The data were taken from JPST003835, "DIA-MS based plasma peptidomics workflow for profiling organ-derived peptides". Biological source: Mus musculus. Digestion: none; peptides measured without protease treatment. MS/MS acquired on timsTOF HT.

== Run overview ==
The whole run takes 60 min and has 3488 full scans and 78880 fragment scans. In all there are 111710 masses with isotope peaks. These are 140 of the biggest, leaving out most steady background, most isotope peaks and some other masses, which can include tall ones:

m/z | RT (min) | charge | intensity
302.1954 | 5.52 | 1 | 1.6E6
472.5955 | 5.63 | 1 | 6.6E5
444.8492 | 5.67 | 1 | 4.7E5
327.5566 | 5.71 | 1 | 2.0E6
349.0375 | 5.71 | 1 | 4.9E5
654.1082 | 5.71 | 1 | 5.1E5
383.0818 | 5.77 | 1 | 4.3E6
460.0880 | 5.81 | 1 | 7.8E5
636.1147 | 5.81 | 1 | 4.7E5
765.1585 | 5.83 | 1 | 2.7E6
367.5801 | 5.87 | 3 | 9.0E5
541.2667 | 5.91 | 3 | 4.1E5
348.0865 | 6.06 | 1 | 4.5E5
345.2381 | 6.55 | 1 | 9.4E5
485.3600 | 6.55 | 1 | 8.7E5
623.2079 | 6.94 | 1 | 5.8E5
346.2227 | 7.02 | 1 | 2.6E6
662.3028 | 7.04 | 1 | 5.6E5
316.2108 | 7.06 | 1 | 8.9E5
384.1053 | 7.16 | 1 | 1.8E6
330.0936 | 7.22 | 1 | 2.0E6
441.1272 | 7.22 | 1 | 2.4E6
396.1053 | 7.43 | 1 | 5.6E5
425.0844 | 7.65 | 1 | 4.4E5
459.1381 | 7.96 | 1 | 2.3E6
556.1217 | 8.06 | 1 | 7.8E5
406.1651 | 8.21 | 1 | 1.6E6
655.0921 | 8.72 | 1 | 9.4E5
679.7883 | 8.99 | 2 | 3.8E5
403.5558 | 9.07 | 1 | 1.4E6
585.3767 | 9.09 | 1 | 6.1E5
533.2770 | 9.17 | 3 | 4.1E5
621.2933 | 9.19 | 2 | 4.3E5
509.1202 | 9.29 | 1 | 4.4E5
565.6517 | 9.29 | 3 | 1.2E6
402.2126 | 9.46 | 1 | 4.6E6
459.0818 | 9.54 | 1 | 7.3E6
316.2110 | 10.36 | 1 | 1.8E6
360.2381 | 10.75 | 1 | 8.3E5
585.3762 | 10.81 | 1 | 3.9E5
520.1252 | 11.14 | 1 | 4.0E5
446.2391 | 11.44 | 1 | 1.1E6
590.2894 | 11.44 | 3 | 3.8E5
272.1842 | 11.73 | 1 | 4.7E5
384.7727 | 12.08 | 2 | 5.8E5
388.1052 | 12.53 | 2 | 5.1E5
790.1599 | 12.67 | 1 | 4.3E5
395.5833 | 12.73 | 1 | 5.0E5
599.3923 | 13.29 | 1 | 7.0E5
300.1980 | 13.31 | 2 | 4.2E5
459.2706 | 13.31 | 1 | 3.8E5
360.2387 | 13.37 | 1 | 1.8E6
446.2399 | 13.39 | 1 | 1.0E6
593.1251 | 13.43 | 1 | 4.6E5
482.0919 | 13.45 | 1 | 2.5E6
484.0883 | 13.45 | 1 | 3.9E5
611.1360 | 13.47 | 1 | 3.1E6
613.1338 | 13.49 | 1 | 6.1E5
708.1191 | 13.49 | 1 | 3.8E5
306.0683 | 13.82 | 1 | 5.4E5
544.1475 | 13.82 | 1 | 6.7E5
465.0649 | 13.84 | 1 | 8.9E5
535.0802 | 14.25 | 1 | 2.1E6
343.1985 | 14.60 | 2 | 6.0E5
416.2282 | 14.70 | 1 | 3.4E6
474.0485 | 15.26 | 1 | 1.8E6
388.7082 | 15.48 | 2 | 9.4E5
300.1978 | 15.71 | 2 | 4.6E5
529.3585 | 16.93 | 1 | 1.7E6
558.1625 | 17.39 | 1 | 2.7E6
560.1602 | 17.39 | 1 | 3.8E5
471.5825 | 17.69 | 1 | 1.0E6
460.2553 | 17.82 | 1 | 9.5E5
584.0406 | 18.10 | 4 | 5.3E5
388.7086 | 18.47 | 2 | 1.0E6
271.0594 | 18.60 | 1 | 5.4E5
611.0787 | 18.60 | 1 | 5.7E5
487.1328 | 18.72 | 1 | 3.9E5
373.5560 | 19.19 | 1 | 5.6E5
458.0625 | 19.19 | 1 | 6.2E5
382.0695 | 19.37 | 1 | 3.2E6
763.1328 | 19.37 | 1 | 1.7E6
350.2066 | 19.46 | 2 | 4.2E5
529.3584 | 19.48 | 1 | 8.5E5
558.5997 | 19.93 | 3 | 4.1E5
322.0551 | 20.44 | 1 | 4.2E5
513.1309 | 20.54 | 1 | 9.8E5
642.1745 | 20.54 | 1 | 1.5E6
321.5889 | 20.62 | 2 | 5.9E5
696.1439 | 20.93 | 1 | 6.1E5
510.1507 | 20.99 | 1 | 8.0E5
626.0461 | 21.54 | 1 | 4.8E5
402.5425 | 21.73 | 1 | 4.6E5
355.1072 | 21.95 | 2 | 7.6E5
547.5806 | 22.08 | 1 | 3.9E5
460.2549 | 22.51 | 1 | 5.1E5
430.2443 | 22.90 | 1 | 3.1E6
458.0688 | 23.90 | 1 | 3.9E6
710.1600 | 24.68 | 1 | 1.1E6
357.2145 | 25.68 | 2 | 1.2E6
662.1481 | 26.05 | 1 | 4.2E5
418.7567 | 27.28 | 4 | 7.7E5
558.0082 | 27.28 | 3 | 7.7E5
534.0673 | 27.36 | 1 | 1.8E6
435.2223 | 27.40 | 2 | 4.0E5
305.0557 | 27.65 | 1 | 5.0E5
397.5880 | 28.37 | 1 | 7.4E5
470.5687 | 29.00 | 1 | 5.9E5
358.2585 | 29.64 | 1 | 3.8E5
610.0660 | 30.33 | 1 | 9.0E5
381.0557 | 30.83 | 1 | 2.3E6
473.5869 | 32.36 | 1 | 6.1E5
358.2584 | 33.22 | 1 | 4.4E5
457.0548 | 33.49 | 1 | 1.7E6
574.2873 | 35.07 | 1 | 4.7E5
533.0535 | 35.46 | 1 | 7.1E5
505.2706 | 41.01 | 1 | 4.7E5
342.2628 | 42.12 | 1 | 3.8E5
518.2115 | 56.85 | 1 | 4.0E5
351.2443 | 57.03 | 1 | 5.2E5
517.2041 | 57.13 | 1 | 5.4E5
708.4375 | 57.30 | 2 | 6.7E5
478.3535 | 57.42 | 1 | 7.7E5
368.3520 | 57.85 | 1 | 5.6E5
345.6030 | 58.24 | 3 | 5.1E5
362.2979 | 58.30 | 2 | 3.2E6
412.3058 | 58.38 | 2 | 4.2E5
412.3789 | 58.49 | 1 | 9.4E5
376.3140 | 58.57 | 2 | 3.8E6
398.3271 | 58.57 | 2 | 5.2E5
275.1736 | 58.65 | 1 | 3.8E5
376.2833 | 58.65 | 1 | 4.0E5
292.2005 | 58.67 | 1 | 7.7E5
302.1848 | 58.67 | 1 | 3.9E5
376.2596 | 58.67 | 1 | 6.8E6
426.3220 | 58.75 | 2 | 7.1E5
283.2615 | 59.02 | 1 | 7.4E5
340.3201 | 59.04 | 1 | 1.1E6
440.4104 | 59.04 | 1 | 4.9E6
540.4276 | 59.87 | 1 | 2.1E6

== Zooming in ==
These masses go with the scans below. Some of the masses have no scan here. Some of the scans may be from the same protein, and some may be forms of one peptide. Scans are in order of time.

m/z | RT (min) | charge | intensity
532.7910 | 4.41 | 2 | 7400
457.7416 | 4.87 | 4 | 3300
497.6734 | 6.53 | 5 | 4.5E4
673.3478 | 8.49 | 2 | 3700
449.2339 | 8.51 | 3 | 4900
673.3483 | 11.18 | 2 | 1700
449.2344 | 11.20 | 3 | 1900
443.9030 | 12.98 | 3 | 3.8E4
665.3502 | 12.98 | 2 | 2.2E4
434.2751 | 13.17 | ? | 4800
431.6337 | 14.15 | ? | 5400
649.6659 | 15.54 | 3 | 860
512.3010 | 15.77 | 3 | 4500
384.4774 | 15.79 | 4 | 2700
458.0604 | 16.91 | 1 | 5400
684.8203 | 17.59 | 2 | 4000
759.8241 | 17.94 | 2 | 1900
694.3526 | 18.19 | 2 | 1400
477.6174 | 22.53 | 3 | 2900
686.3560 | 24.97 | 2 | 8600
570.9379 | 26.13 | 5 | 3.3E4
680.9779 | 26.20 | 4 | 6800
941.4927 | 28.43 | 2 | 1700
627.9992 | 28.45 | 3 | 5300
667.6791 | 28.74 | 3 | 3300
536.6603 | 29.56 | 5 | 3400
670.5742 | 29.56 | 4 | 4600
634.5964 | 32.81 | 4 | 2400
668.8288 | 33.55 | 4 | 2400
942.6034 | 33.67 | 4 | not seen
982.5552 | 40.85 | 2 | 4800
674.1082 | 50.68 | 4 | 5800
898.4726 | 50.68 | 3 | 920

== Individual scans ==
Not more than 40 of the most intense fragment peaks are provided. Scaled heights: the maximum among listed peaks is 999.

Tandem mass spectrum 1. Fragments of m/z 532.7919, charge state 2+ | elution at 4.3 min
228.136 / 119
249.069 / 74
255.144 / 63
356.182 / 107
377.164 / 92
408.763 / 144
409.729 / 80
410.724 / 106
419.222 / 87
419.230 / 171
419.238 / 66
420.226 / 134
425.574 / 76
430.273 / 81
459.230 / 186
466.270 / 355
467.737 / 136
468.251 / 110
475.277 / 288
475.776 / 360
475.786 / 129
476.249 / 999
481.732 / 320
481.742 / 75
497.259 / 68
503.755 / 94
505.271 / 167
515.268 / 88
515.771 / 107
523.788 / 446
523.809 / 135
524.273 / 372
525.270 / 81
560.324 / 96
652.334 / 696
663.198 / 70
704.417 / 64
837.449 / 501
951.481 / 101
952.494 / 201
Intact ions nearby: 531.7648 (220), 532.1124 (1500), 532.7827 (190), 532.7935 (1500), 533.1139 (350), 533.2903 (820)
Peak identities: b2 (228.14); y2 (249.07); y3 (377.16); b7++ (408.76); y7++ (419.23); b8++ (466.27); y8-NH3++ (467.74); y8++ (476.25); y4 (505.27); p-H2O++ (523.79); p-NH3++ (524.27); b5 (560.32); y5 (652.33); y7 (837.45); y8 (951.48)
Interpretation: INGKFKKDD
Confidence in the match: very high

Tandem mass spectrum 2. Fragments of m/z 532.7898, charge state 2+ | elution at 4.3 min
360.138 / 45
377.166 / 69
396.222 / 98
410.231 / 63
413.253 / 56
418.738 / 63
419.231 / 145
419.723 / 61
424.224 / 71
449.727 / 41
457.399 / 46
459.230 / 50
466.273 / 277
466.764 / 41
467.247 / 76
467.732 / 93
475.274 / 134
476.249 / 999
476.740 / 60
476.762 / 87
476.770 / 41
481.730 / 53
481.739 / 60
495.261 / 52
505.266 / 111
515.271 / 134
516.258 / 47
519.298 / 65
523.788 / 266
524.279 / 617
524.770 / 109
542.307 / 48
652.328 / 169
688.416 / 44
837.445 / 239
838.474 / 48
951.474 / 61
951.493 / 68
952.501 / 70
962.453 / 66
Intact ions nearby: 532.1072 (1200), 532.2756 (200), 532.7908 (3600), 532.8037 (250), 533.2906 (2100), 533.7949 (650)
The same precursor as scan 1 and at about the same time. Recurring here: scan 1's b8++, y3, y4, y5, y7, y7++, y8 and y8++.
Peak identities: y3-NH3 (360.14); y3 (377.17); b4-NH3 (396.22); b4 (413.25); y7++ (419.23); b8++ (466.27); y8-H2O++ (467.25); y8-NH3++ (467.73); y8++ (476.25); y4 (505.27); p-H2O++ (523.79); p-NH3++ (524.28); b5-H2O (542.31); y5 (652.33); b6 (688.42); y7 (837.45); y8 (951.49); y8 isotope (952.50)
Interpretation: INGKFKKDD
Confidence in the match: very high

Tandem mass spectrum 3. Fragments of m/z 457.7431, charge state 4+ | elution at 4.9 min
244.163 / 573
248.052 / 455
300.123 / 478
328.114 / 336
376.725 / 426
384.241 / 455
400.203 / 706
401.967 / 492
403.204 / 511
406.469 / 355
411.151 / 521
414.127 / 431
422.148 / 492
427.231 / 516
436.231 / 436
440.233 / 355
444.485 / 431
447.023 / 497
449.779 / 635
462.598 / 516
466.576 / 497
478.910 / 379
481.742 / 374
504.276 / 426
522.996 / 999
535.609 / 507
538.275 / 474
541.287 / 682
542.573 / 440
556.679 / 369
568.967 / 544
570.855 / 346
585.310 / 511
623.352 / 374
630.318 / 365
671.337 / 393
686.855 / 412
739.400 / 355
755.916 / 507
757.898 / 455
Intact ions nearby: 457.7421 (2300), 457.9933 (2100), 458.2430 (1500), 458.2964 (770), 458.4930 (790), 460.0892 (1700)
Peak identities: y2 (244.16); b3-H2O (300.12); y13+++ (504.28); y5 (623.35); y13++ (755.92)
Interpretation: STESEKSAKEKELHPK
Confidence in the match: low

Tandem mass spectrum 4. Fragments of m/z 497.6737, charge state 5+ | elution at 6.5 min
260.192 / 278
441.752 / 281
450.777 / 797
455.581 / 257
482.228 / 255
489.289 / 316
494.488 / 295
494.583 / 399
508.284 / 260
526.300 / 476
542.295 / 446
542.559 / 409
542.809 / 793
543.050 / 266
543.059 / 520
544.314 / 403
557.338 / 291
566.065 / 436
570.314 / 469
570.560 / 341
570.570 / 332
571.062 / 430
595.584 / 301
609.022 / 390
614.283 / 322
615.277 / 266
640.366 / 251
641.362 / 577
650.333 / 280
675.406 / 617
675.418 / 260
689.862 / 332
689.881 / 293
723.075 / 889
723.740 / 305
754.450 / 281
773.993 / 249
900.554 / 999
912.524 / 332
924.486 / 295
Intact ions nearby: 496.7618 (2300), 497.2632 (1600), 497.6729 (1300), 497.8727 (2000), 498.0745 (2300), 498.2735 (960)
Peak identities: y2 (260.19); y8++ (450.78); internal KELH (508.28); internal PKTQS (542.30); y5-NH3 (557.34); y11++ (640.37); internal PKTQSV (641.36); y6 (675.41); y19+++ (723.08); y8 (900.55)
Interpretation: STESEKSAKEKELHPKTQSVLK
Confidence in the match: low

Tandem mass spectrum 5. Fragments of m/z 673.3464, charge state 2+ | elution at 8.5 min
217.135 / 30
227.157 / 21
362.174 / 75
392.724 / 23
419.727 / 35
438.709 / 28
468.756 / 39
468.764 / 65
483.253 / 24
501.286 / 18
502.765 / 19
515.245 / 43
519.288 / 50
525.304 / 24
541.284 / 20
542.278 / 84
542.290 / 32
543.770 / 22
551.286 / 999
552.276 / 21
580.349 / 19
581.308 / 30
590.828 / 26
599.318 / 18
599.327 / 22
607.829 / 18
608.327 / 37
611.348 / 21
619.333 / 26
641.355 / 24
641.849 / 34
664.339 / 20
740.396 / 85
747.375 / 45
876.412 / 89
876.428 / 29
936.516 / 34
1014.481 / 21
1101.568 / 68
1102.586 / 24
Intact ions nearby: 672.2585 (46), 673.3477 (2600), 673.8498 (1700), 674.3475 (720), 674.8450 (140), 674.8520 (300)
Peak identities: a2 (217.14); y3 (362.17); b7-NH3++ (419.73); y7++ (438.71); y8++ (502.77); internal EQKE (515.25); y9-CH4SO++ (519.29); b9++ (541.28); y9-H2O++ (542.28); y9++ (551.29); b5-H2O (581.31); b10++ (590.83); b5 (599.32); y10++ (607.83); p-H2O++ (664.34); internal PKEQKE (740.40); y6 (747.38); y7 (876.41); y9 (1101.57)
Interpretation: MIPKEQKEPVM[Oxidation]
Confidence in the match: very high

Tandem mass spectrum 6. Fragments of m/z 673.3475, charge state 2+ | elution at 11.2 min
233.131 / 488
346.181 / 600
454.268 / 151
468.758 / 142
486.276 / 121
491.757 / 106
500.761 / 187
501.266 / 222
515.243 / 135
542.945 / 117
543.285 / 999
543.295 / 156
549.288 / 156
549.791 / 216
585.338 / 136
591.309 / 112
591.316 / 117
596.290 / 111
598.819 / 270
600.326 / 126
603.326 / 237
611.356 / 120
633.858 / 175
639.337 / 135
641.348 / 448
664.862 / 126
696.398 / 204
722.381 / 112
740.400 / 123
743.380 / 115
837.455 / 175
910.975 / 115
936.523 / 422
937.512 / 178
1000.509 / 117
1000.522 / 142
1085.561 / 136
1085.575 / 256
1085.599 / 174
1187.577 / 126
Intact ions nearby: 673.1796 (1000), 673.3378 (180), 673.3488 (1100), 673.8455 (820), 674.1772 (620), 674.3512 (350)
Peak identities: a2 (233.13); y3 (346.18); internal KEPV (454.27); b4 (486.28); b8-H2O++ (491.76); b8++ (500.76); b8++ isotope (501.27); internal EQKE (515.24); y9++ (543.29); b9++ (549.29); y10-NH3++ (591.32); b10++ (598.82); y5 (603.33); internal PKEQK (611.36); p-CH4SO++ (641.35); internal PKEQKE (740.40); b6 (743.38); b8 (1000.51); y9 (1085.56)
Interpretation: M[Oxidation]IPKEQKEPVM
Confidence in the match: very high

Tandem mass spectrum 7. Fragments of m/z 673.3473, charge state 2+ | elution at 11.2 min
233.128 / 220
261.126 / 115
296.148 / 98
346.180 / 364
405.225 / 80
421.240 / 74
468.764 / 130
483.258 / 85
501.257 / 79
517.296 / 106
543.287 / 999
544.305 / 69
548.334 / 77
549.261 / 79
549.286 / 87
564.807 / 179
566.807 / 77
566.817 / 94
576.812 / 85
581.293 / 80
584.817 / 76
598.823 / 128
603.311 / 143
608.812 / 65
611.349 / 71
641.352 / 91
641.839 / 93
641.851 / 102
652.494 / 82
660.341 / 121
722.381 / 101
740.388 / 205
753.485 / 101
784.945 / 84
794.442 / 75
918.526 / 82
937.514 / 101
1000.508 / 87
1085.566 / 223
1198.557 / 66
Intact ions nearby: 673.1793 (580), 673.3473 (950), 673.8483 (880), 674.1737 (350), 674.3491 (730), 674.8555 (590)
Same precursor as scan 6 and at about the same time. The peaks in common include scan 6's b8, b9++, b10++, y3, y5, y9 and y9++.
Peak identities: b2 (261.13); y3 (346.18); internal PKEQ (483.26); y9++ (543.29); b9++ (549.29); b10++ (598.82); y5 (603.31); internal PKEQK (611.35); b8 (1000.51); y9 (1085.57)
Interpretation: M[Oxidation]IPKEQKEPVM
Confidence in the match: very high

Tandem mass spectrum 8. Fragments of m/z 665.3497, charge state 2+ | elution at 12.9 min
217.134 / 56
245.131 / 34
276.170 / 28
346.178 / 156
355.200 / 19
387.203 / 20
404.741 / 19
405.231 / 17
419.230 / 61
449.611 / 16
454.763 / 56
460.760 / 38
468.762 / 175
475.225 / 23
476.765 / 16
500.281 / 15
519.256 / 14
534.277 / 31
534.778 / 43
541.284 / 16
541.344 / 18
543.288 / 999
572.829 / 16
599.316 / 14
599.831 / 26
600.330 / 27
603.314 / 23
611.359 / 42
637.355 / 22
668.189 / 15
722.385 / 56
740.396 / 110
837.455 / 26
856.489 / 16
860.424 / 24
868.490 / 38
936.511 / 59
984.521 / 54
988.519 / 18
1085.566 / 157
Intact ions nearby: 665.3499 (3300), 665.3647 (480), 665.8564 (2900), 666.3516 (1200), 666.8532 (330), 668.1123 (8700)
Against scan 5, this peptide measures about 15.99 Da lighter. Shared peaks include scan 5's b5 and b9++. Moved by the same mass, divided by the ion's charge: that scan's y3 to 346.18, y7 to 860.42, y9 to 1085.57, y9++ to 543.29, y10++ to 599.83.
Peak identities: a2 (217.13); b2 (245.13); y3 (346.18); internal PKE (355.20); b7-H2O++ (419.23); y4 (475.23); y9-H2O++ (534.28); y9-NH3++ (534.78); b9++ (541.28); y9++ (543.29); b5 (599.32); y10++ (599.83); y10++ isotope (600.33); y5 (603.31); internal PKEQKE (740.40); b7-H2O (837.46); y7 (860.42); b8 (984.52); y8 (988.52); y9 (1085.57)
Interpretation: MIPKEQKEPVM
Confidence in the match: very high

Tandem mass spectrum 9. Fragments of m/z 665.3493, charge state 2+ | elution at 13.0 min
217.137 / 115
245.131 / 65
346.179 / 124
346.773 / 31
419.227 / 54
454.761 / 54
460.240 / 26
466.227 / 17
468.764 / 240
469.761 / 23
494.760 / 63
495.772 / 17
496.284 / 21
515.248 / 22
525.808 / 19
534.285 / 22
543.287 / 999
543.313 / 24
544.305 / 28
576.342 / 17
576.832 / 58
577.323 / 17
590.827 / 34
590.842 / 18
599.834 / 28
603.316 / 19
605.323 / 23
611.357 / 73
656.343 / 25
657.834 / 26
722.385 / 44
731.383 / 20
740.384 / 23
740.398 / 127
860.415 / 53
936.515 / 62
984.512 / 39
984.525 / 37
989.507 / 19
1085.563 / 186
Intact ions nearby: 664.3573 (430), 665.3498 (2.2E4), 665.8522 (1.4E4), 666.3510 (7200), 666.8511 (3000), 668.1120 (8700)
The same precursor as scan 8 and at about the same time. The peaks in common include that scan's b2, b8, y3, y5, y7, y9, y9++ and y10++.
Peak identities: a2 (217.14); b2 (245.13); y3 (346.18); y8++ (494.76); internal EQKE (515.25); y9-H2O++ (534.29); y9++ (543.29); b10++ (590.83); y10++ (599.83); y5 (603.32); p-H2O++ (656.34); y6 (731.38); y7 (860.42); b8 (984.51); y9 (1085.56)
Interpretation: MIPKEQKEPVM
Confidence in the match: very high

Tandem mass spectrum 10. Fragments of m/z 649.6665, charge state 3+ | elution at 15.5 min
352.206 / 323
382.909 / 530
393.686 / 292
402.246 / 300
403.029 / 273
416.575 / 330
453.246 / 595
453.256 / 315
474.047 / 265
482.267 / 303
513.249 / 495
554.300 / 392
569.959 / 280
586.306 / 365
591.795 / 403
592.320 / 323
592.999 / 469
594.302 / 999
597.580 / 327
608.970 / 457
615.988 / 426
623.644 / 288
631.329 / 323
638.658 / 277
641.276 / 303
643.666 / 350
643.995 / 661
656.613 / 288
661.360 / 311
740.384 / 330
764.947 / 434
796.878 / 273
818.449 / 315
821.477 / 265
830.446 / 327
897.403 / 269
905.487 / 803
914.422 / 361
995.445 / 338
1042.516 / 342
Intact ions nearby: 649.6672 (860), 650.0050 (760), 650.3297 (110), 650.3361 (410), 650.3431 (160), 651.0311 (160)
Peak identities: b6++ (393.69); y8++ (453.25); b8-NH3++ (513.25); y5 (594.30); b5-NH3 (641.28); p-H2O+++ (643.67); p-NH3+++ (644.00); b13-H2O++ (740.38); y14++ (830.45); b7-NH3 (897.40); y8 (905.49); b7 (914.42); b8 (1042.52)
Interpretation: [Acetyl]-MNNQKQQKPTLSGQRF
Confidence in the match: high

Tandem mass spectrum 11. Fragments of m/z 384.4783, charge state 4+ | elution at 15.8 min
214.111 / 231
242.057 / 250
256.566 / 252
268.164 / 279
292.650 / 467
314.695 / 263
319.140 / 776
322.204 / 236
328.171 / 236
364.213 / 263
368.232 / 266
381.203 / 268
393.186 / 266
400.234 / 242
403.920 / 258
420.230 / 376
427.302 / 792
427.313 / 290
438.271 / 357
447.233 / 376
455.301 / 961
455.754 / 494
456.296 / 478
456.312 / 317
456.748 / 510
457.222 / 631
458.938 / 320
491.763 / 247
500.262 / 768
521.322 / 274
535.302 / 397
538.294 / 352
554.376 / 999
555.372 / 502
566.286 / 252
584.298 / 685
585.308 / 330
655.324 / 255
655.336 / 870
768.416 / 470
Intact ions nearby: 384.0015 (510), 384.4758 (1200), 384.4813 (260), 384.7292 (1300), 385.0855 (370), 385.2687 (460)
Peak identities: y4++ (292.65); y2 (319.14); y5++ (328.17); y7++ (420.23); b5-NH3 (438.27); y3 (447.23); b5 (455.30); y8++ (455.75); internal AHKY (500.26); b6 (554.38); y4-H2O (566.29); y4 (584.30); y5 (655.34); y6 (768.42)
Interpretation: KVVAGVAAALAHKYH
Confidence in the match: very high

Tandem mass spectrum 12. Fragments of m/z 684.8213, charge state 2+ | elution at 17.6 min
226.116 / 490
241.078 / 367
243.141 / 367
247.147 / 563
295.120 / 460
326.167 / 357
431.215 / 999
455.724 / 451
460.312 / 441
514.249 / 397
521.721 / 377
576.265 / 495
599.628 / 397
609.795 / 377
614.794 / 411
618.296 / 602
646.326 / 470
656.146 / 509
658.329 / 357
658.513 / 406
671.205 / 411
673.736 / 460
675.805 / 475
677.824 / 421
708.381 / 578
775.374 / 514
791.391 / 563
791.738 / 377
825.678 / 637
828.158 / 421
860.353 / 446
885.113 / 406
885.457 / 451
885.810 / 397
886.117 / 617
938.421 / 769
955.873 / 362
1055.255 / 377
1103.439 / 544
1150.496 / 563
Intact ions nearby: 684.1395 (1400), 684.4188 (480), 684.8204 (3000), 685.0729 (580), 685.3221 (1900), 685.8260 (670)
Peak identities: none
Interpretation: no confident match

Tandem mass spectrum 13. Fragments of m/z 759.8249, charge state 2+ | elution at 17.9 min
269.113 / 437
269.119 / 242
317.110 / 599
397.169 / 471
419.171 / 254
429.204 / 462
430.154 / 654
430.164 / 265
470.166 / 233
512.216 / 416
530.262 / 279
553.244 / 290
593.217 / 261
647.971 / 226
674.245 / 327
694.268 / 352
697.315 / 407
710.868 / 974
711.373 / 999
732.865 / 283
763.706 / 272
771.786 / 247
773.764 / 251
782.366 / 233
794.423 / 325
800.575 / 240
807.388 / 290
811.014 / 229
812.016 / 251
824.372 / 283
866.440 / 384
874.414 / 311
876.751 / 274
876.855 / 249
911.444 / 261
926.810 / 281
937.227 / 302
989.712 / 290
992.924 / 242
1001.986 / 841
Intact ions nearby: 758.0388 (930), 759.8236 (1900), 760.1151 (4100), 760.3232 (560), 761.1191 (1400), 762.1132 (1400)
Peak identities: y2 (269.11); y3 (397.17); b4 (430.15); b5 (593.22); b6 (694.27); y6 (697.32)
Interpretation: [Acetyl]-ASNDYTQQATQSY
Confidence in the match: very high

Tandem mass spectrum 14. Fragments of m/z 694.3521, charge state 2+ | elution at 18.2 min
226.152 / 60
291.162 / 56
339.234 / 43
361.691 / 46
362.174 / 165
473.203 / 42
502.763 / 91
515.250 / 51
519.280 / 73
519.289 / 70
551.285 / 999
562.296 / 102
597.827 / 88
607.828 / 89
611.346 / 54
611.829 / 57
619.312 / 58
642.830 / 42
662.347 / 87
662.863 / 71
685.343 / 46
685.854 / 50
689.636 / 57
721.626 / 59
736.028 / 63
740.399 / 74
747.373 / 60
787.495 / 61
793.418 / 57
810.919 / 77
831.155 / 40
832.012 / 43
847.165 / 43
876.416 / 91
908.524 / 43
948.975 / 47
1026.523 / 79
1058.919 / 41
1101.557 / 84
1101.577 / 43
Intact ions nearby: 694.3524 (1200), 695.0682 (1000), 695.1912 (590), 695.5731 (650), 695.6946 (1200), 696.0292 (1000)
Against scan 5, this peptide measures about 42.01 Da heavier. Recurring here: scan 5's y3, y6, y7, y8++, y9, y9++ and y10++. Moved by the same mass, divided by the ion's charge: that scan's b9++ to 562.30, b10++ to 611.83.
Peak identities: y3 (362.17); y4-H2O (473.20); y8++ (502.76); internal EQKE (515.25); y9-CH4SO++ (519.29); y9++ (551.29); b9++ (562.30); y10++ (607.83); b10++ (611.83); y5 (619.31); p-H2O++ (685.34); internal PKEQKE (740.40); y6 (747.37); y7 (876.42); b8 (1026.52); y9 (1101.56)
Interpretation: [Acetyl]-MIPKEQKEPVM[Oxidation]
Confidence in the match: very high

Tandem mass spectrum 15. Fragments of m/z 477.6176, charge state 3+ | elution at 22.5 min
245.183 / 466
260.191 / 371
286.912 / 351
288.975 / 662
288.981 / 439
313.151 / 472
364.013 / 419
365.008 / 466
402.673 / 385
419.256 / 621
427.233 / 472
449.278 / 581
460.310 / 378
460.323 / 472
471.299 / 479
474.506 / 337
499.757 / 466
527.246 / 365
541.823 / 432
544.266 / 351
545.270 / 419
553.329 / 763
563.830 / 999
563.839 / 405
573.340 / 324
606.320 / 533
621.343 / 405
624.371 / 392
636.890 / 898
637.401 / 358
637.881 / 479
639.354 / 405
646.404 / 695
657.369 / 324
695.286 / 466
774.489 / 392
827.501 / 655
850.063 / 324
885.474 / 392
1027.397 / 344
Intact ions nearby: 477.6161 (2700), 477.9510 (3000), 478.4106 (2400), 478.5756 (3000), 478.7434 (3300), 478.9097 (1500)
Peak identities: y4 (460.31); b5-NH3 (527.25); b5 (544.27); y9-H2O++ (563.84); y10++ (636.89); b6-H2O (639.35); y5 (646.40); b6 (657.37); y6 (774.49)
Interpretation: SAKEQIKWSLLK
Confidence in the match: high

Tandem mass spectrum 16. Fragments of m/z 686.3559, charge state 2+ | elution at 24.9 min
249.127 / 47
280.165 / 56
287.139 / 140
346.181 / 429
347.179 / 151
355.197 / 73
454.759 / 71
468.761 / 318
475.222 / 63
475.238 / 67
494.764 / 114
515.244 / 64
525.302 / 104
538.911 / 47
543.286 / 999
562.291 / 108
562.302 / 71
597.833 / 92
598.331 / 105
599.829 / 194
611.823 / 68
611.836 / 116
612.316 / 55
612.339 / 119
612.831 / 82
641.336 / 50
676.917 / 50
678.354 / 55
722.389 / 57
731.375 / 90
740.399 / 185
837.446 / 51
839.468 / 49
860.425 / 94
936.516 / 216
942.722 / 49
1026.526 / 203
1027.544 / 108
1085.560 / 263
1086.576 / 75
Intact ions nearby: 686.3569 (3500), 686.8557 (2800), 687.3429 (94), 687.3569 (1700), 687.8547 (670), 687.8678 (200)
Against scan 14, the neutral mass is about 15.99 Da lighter. Shared peaks include scan 14's b8, b9++ and b10++. Moved by the same mass, divided by the ion's charge: scan 14's y3 to 346.18, y6 to 731.38, y7 to 860.43, y8++ to 494.76, y9 to 1085.56.
Peak identities: y2 (249.13); b2 (287.14); y3 (346.18); internal PKE (355.20); y4 (475.22); y8++ (494.76); internal EQKE (515.24); y9++ (543.29); b9++ (562.29); y10++ (599.83); b10++ (611.82); b5 (641.34); y6 (731.38); y7 (860.43); b8 (1026.53); y9 (1085.56)
Interpretation: [Acetyl]-MIPKEQKEPVM
Confidence in the match: very high

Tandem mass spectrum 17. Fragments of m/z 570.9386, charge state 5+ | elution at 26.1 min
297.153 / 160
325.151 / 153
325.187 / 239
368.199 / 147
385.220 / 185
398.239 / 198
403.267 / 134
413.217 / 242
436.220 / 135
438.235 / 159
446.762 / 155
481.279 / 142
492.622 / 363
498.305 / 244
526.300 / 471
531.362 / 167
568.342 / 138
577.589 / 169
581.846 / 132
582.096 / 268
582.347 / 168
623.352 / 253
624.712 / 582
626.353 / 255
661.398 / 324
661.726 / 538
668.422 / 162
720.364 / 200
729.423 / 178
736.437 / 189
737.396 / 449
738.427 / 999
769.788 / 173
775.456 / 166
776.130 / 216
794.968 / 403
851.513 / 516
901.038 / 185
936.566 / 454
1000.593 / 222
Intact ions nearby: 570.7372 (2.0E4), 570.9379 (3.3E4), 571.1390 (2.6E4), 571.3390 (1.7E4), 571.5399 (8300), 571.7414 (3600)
Peak identities: none
Interpretation: unknown

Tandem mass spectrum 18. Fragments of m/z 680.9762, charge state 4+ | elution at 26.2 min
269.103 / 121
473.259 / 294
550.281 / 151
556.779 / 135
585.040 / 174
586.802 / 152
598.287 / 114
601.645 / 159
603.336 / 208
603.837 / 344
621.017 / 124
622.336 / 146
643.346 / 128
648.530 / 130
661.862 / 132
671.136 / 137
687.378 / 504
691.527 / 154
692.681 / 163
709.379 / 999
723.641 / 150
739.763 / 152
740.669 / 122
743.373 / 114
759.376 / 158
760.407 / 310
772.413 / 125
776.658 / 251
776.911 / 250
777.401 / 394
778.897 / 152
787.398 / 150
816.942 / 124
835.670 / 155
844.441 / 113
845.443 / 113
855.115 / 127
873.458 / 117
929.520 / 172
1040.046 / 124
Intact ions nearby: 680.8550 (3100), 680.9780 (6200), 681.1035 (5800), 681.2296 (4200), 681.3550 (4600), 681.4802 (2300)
Peak identities: none
Interpretation: unknown

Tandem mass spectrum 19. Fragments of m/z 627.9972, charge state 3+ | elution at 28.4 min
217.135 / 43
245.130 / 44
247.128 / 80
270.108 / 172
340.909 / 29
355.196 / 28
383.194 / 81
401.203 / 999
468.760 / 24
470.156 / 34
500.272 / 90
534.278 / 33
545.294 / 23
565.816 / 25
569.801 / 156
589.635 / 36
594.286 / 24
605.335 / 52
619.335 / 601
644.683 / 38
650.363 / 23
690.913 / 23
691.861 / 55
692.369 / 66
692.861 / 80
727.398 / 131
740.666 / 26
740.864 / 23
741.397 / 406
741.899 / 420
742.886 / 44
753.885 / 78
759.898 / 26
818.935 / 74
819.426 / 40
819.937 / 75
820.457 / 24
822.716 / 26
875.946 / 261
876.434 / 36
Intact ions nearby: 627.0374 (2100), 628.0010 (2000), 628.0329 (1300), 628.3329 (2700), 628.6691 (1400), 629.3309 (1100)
Peak identities: a2 (217.14); b2 (245.13); y2 (247.13); internal PGD (270.11); internal PKE (355.20); y4-H2O (383.19); y4 (401.20); y5 (500.27); y11-NH3++ (569.80); b12++ (691.86); b12++ isotope (692.37); b13++ (741.40); b13++ isotope (741.90); y15++ (819.43); b16++ (875.95)
Interpretation: MIPKEQKEPVMAVPGDL
Confidence in the match: high

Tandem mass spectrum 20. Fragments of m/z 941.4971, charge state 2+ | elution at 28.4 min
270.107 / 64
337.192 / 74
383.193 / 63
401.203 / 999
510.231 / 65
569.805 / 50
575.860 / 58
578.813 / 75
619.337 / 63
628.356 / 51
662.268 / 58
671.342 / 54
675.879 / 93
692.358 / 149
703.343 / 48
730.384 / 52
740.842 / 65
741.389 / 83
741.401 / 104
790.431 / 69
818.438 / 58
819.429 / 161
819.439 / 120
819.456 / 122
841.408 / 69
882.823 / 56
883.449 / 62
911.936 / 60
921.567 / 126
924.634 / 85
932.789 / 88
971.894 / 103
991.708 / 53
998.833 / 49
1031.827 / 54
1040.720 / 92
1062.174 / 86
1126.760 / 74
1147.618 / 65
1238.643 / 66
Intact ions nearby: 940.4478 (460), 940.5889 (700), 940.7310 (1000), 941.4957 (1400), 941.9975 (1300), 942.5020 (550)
Same neutral mass as scan 19, at another charge and at about the same time. The peaks in common include scan 19's b13++, y4 and y15++.
Peak identities: internal PGD (270.11); y4-H2O (383.19); y4 (401.20); y11-NH3++ (569.81); b13++ (741.40); b15++ (818.44); y15++ (819.43)
Interpretation: MIPKEQKEPVMAVPGDL
Confidence in the match: low

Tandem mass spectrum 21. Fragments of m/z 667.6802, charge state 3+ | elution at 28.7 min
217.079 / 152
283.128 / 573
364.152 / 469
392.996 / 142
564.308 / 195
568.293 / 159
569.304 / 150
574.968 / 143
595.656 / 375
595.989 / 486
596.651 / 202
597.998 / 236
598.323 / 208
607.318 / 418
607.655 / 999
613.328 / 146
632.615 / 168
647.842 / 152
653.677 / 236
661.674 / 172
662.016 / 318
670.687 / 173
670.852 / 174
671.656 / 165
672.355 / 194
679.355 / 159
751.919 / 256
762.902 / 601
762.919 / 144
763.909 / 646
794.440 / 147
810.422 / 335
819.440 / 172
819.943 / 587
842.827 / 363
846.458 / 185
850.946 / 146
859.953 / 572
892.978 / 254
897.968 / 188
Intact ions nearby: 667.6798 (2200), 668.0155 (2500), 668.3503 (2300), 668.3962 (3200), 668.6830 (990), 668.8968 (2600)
Peak identities: b2 (217.08); y2 (283.13); b3 (364.15); y15+++ (595.66); y15+++ isotope (595.99); y5-H2O (607.32); p-H2O+++ (661.67); p-NH3+++ (662.02); y13++ (762.90); b14++ (810.42); y14++ (819.44); b15-H2O++ (850.95); b15++ (859.95); y15++ (892.98)
Interpretation: SEFLGKRPWFAGDKVTY
Confidence in the match: high

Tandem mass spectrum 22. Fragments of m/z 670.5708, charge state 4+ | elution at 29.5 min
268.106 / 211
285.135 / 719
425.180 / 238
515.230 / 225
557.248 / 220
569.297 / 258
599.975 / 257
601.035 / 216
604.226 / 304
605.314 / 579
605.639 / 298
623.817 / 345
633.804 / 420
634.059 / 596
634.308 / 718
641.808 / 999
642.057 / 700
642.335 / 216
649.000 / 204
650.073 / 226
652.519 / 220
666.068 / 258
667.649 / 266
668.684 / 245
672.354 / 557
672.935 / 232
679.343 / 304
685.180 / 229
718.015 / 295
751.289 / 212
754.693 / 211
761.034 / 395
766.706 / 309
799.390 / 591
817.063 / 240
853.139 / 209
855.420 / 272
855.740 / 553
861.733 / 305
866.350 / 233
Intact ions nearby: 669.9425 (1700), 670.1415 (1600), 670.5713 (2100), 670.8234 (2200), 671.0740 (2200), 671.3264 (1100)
Peak identities: b2 (285.14); y4 (425.18); b4 (515.23); b15+++ (605.31); y21++++ (633.80); y21++++ isotope (634.06); y21++++ 2nd isotope (634.31); p-H2O++++ (666.07); y17+++ (679.34); b20+++ (817.06); b21+++ (855.42); y7 (866.35)
Interpretation: FHETETPRPKDFLSKFYMGHDP
Confidence in the match: high

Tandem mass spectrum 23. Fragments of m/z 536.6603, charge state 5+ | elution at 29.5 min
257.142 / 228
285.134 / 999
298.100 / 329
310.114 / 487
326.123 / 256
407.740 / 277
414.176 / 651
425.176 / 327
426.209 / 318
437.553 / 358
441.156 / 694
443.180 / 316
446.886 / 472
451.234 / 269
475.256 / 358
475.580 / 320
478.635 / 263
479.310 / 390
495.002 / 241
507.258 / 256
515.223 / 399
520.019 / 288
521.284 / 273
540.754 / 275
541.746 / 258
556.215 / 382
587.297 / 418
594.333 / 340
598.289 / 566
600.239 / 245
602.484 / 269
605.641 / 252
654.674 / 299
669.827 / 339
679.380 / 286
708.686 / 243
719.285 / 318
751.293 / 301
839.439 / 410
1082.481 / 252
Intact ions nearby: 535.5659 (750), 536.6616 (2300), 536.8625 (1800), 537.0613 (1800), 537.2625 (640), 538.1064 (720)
The same neutral mass as scan 22, in a different charge state and at about the same time. Recurring here: scan 22's b2, b4 and y4.
Peak identities: a2 (257.14); b2 (285.13); internal GHD (310.11); b3 (414.18); y4 (425.18); internal MGHD (441.16); b11+++ (446.89); internal PRPK (479.31); b4 (515.22); y5 (556.22); internal PRPKD (594.33); b11++ (669.83); b17+++ (708.69); y6 (719.29)
Interpretation: FHETETPRPKDFLSKFYMGHDP
Confidence in the match: high

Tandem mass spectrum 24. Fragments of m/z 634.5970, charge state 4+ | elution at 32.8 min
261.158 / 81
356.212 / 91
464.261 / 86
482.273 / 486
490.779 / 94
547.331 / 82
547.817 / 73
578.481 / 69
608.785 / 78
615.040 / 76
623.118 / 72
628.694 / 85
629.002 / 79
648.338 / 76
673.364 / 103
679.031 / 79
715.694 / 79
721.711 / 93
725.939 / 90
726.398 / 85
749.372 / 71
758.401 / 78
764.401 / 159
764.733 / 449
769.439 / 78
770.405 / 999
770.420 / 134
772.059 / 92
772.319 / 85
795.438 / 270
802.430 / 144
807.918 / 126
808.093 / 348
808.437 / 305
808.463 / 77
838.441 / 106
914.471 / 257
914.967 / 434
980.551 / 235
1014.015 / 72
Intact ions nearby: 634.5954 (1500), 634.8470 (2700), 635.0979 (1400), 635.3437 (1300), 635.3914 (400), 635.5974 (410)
Peak identities: internal IF (261.16); y4-H2O (464.26); y4 (482.27); y9++ (490.78); y10++ (547.33); b11++ (648.34); y14++ (769.44); y20+++ (770.41); y7 (795.44); y21+++ (808.09); y9 (980.55)
Interpretation: IIFEEHTQSPIFLGKVVDPTHK
Confidence in the match: high

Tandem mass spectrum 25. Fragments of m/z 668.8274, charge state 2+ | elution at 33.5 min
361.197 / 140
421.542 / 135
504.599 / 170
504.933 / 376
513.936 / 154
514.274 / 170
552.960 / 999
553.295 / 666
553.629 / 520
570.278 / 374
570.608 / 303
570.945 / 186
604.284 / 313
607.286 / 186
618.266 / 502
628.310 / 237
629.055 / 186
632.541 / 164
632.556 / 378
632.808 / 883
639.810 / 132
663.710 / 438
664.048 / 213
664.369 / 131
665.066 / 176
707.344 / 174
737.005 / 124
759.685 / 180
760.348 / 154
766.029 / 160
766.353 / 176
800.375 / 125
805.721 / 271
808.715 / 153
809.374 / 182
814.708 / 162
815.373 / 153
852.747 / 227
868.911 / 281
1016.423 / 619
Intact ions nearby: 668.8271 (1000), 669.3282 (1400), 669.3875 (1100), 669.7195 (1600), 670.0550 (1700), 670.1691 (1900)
Peak identities: none
Interpretation: unknown

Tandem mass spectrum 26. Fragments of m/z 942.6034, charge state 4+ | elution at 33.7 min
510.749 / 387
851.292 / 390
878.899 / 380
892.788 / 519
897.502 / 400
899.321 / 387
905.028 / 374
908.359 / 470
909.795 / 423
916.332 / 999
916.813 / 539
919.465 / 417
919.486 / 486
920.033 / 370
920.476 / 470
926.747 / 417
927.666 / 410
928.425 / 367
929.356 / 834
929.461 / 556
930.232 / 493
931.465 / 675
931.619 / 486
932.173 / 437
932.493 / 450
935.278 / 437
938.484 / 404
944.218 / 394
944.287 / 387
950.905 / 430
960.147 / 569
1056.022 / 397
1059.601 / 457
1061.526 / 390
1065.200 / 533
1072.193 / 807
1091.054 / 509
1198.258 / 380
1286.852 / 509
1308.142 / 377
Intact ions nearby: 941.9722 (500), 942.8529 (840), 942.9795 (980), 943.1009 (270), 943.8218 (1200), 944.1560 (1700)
Peak identities: none
Interpretation: unidentified

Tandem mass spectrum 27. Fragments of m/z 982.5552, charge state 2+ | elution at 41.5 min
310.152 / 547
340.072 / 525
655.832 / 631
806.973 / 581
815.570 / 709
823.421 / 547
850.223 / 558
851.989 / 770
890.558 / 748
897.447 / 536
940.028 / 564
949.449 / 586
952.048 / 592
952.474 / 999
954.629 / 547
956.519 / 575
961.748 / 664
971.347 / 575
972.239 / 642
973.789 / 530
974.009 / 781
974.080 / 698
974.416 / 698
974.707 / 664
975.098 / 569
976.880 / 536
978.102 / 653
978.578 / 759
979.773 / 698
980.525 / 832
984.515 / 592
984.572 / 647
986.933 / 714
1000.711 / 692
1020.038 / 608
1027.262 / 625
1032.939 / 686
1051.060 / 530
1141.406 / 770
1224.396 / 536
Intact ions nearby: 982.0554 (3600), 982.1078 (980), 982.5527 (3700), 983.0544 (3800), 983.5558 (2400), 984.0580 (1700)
Peak identities: none
Interpretation: not identified

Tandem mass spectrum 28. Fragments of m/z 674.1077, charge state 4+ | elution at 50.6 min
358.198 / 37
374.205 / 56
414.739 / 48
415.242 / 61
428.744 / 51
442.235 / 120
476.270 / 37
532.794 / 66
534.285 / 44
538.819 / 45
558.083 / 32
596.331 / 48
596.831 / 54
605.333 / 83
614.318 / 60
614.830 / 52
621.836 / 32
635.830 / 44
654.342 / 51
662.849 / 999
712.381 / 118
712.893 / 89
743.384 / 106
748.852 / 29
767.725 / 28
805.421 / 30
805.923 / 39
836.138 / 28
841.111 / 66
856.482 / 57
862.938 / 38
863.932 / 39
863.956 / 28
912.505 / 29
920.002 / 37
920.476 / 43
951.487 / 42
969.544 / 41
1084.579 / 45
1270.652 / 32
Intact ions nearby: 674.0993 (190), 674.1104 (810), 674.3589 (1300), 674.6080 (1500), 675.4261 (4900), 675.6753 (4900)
Peak identities: internal PYI (374.21); b7++ (428.74); y11+++ (442.24); b8-H2O++ (476.27); y9++ (532.79); b9-NH3++ (534.29); y10++ (614.32); b10++ (635.83); y11-NH3++ (654.34); y11++ (662.85); y12++ (712.38); b6 (743.38); y13++ (805.42); y13++ isotope (805.92); y20+++ (841.11); y14++ (862.94); b15-NH3++ (920.48); y8 (951.49); b8 (969.54); b9 (1084.58); b10 (1270.65)
Interpretation: ATDWRLILDWVPYINGKFKKDD
Confidence in the match: high

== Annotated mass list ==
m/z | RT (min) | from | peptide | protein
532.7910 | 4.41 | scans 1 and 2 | INGKFKKDD | Uqcr11
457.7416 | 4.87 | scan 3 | STESEKSAKEKELHPK (uncertain) | Ndufv3, if the peptide is right
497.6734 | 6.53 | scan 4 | STESEKSAKEKELHPKTQSVLK (uncertain) | Ndufv3, if the peptide is right
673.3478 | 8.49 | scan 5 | MIPKEQKEPVM[Oxidation] | Myoz3
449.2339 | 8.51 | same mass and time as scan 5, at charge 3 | MIPKEQKEPVM[Oxidation] | Myoz3
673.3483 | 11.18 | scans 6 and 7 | M[Oxidation]IPKEQKEPVM | Myoz3
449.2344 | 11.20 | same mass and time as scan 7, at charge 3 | M[Oxidation]IPKEQKEPVM | Myoz3
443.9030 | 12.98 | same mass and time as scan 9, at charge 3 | MIPKEQKEPVM | Myoz3
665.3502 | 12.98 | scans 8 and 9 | MIPKEQKEPVM | Myoz3
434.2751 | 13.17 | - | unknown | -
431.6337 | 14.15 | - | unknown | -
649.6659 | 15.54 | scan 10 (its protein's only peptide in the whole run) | [Acetyl]-MNNQKQQKPTLSGQRF | Bzw1 (rests on one peptide)
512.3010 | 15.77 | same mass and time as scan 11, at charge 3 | KVVAGVAAALAHKYH | Hbb-bs
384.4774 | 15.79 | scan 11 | KVVAGVAAALAHKYH | Hbb-bs
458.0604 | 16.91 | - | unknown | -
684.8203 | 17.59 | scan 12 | unknown | -
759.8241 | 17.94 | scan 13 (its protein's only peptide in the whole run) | [Acetyl]-ASNDYTQQATQSY | Fus (rests on one peptide)
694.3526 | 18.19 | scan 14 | [Acetyl]-MIPKEQKEPVM[Oxidation] | Myoz3
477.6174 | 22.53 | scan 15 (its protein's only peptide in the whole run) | SAKEQIKWSLLK | Copz2 (rests on one peptide)
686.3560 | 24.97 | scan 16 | [Acetyl]-MIPKEQKEPVM | Myoz3
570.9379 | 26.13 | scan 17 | unknown | -
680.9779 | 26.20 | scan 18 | unknown | -
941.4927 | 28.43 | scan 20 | MIPKEQKEPVMAVPGDL (uncertain) | Myoz3, if the peptide is right
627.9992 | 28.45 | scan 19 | MIPKEQKEPVMAVPGDL | Myoz3
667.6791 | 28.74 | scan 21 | SEFLGKRPWFAGDKVTY | Gstm1 (or a close relative)
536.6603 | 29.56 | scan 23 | FHETETPRPKDFLSKFYMGHDP | Ndufa6
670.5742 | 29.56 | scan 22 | FHETETPRPKDFLSKFYMGHDP | Ndufa6
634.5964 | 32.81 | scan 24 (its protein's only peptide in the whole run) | IIFEEHTQSPIFLGKVVDPTHK | Serpina1a (rests on one peptide)
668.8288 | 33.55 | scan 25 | unknown | -
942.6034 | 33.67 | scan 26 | unknown | -
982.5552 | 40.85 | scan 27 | unknown | -
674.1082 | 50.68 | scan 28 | ATDWRLILDWVPYINGKFKKDD | Uqcr11
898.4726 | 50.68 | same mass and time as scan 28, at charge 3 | ATDWRLILDWVPYINGKFKKDD | Uqcr11

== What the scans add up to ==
- Scans 1, 2 and 28: 2 peptides of Cytochrome b-c1 complex subunit 10 (Uqcr11, Q9CPX8). These scans cover residues 35-56 of its 56 residues.
- Scans 5, 6, 7, 8, 9, 14, 16 and 19: 2 peptides of Myozenin-3 (Myoz3, Q8R4E4). These scans cover residues 1-17 of its 245 residues. Scan 20 may belong here too.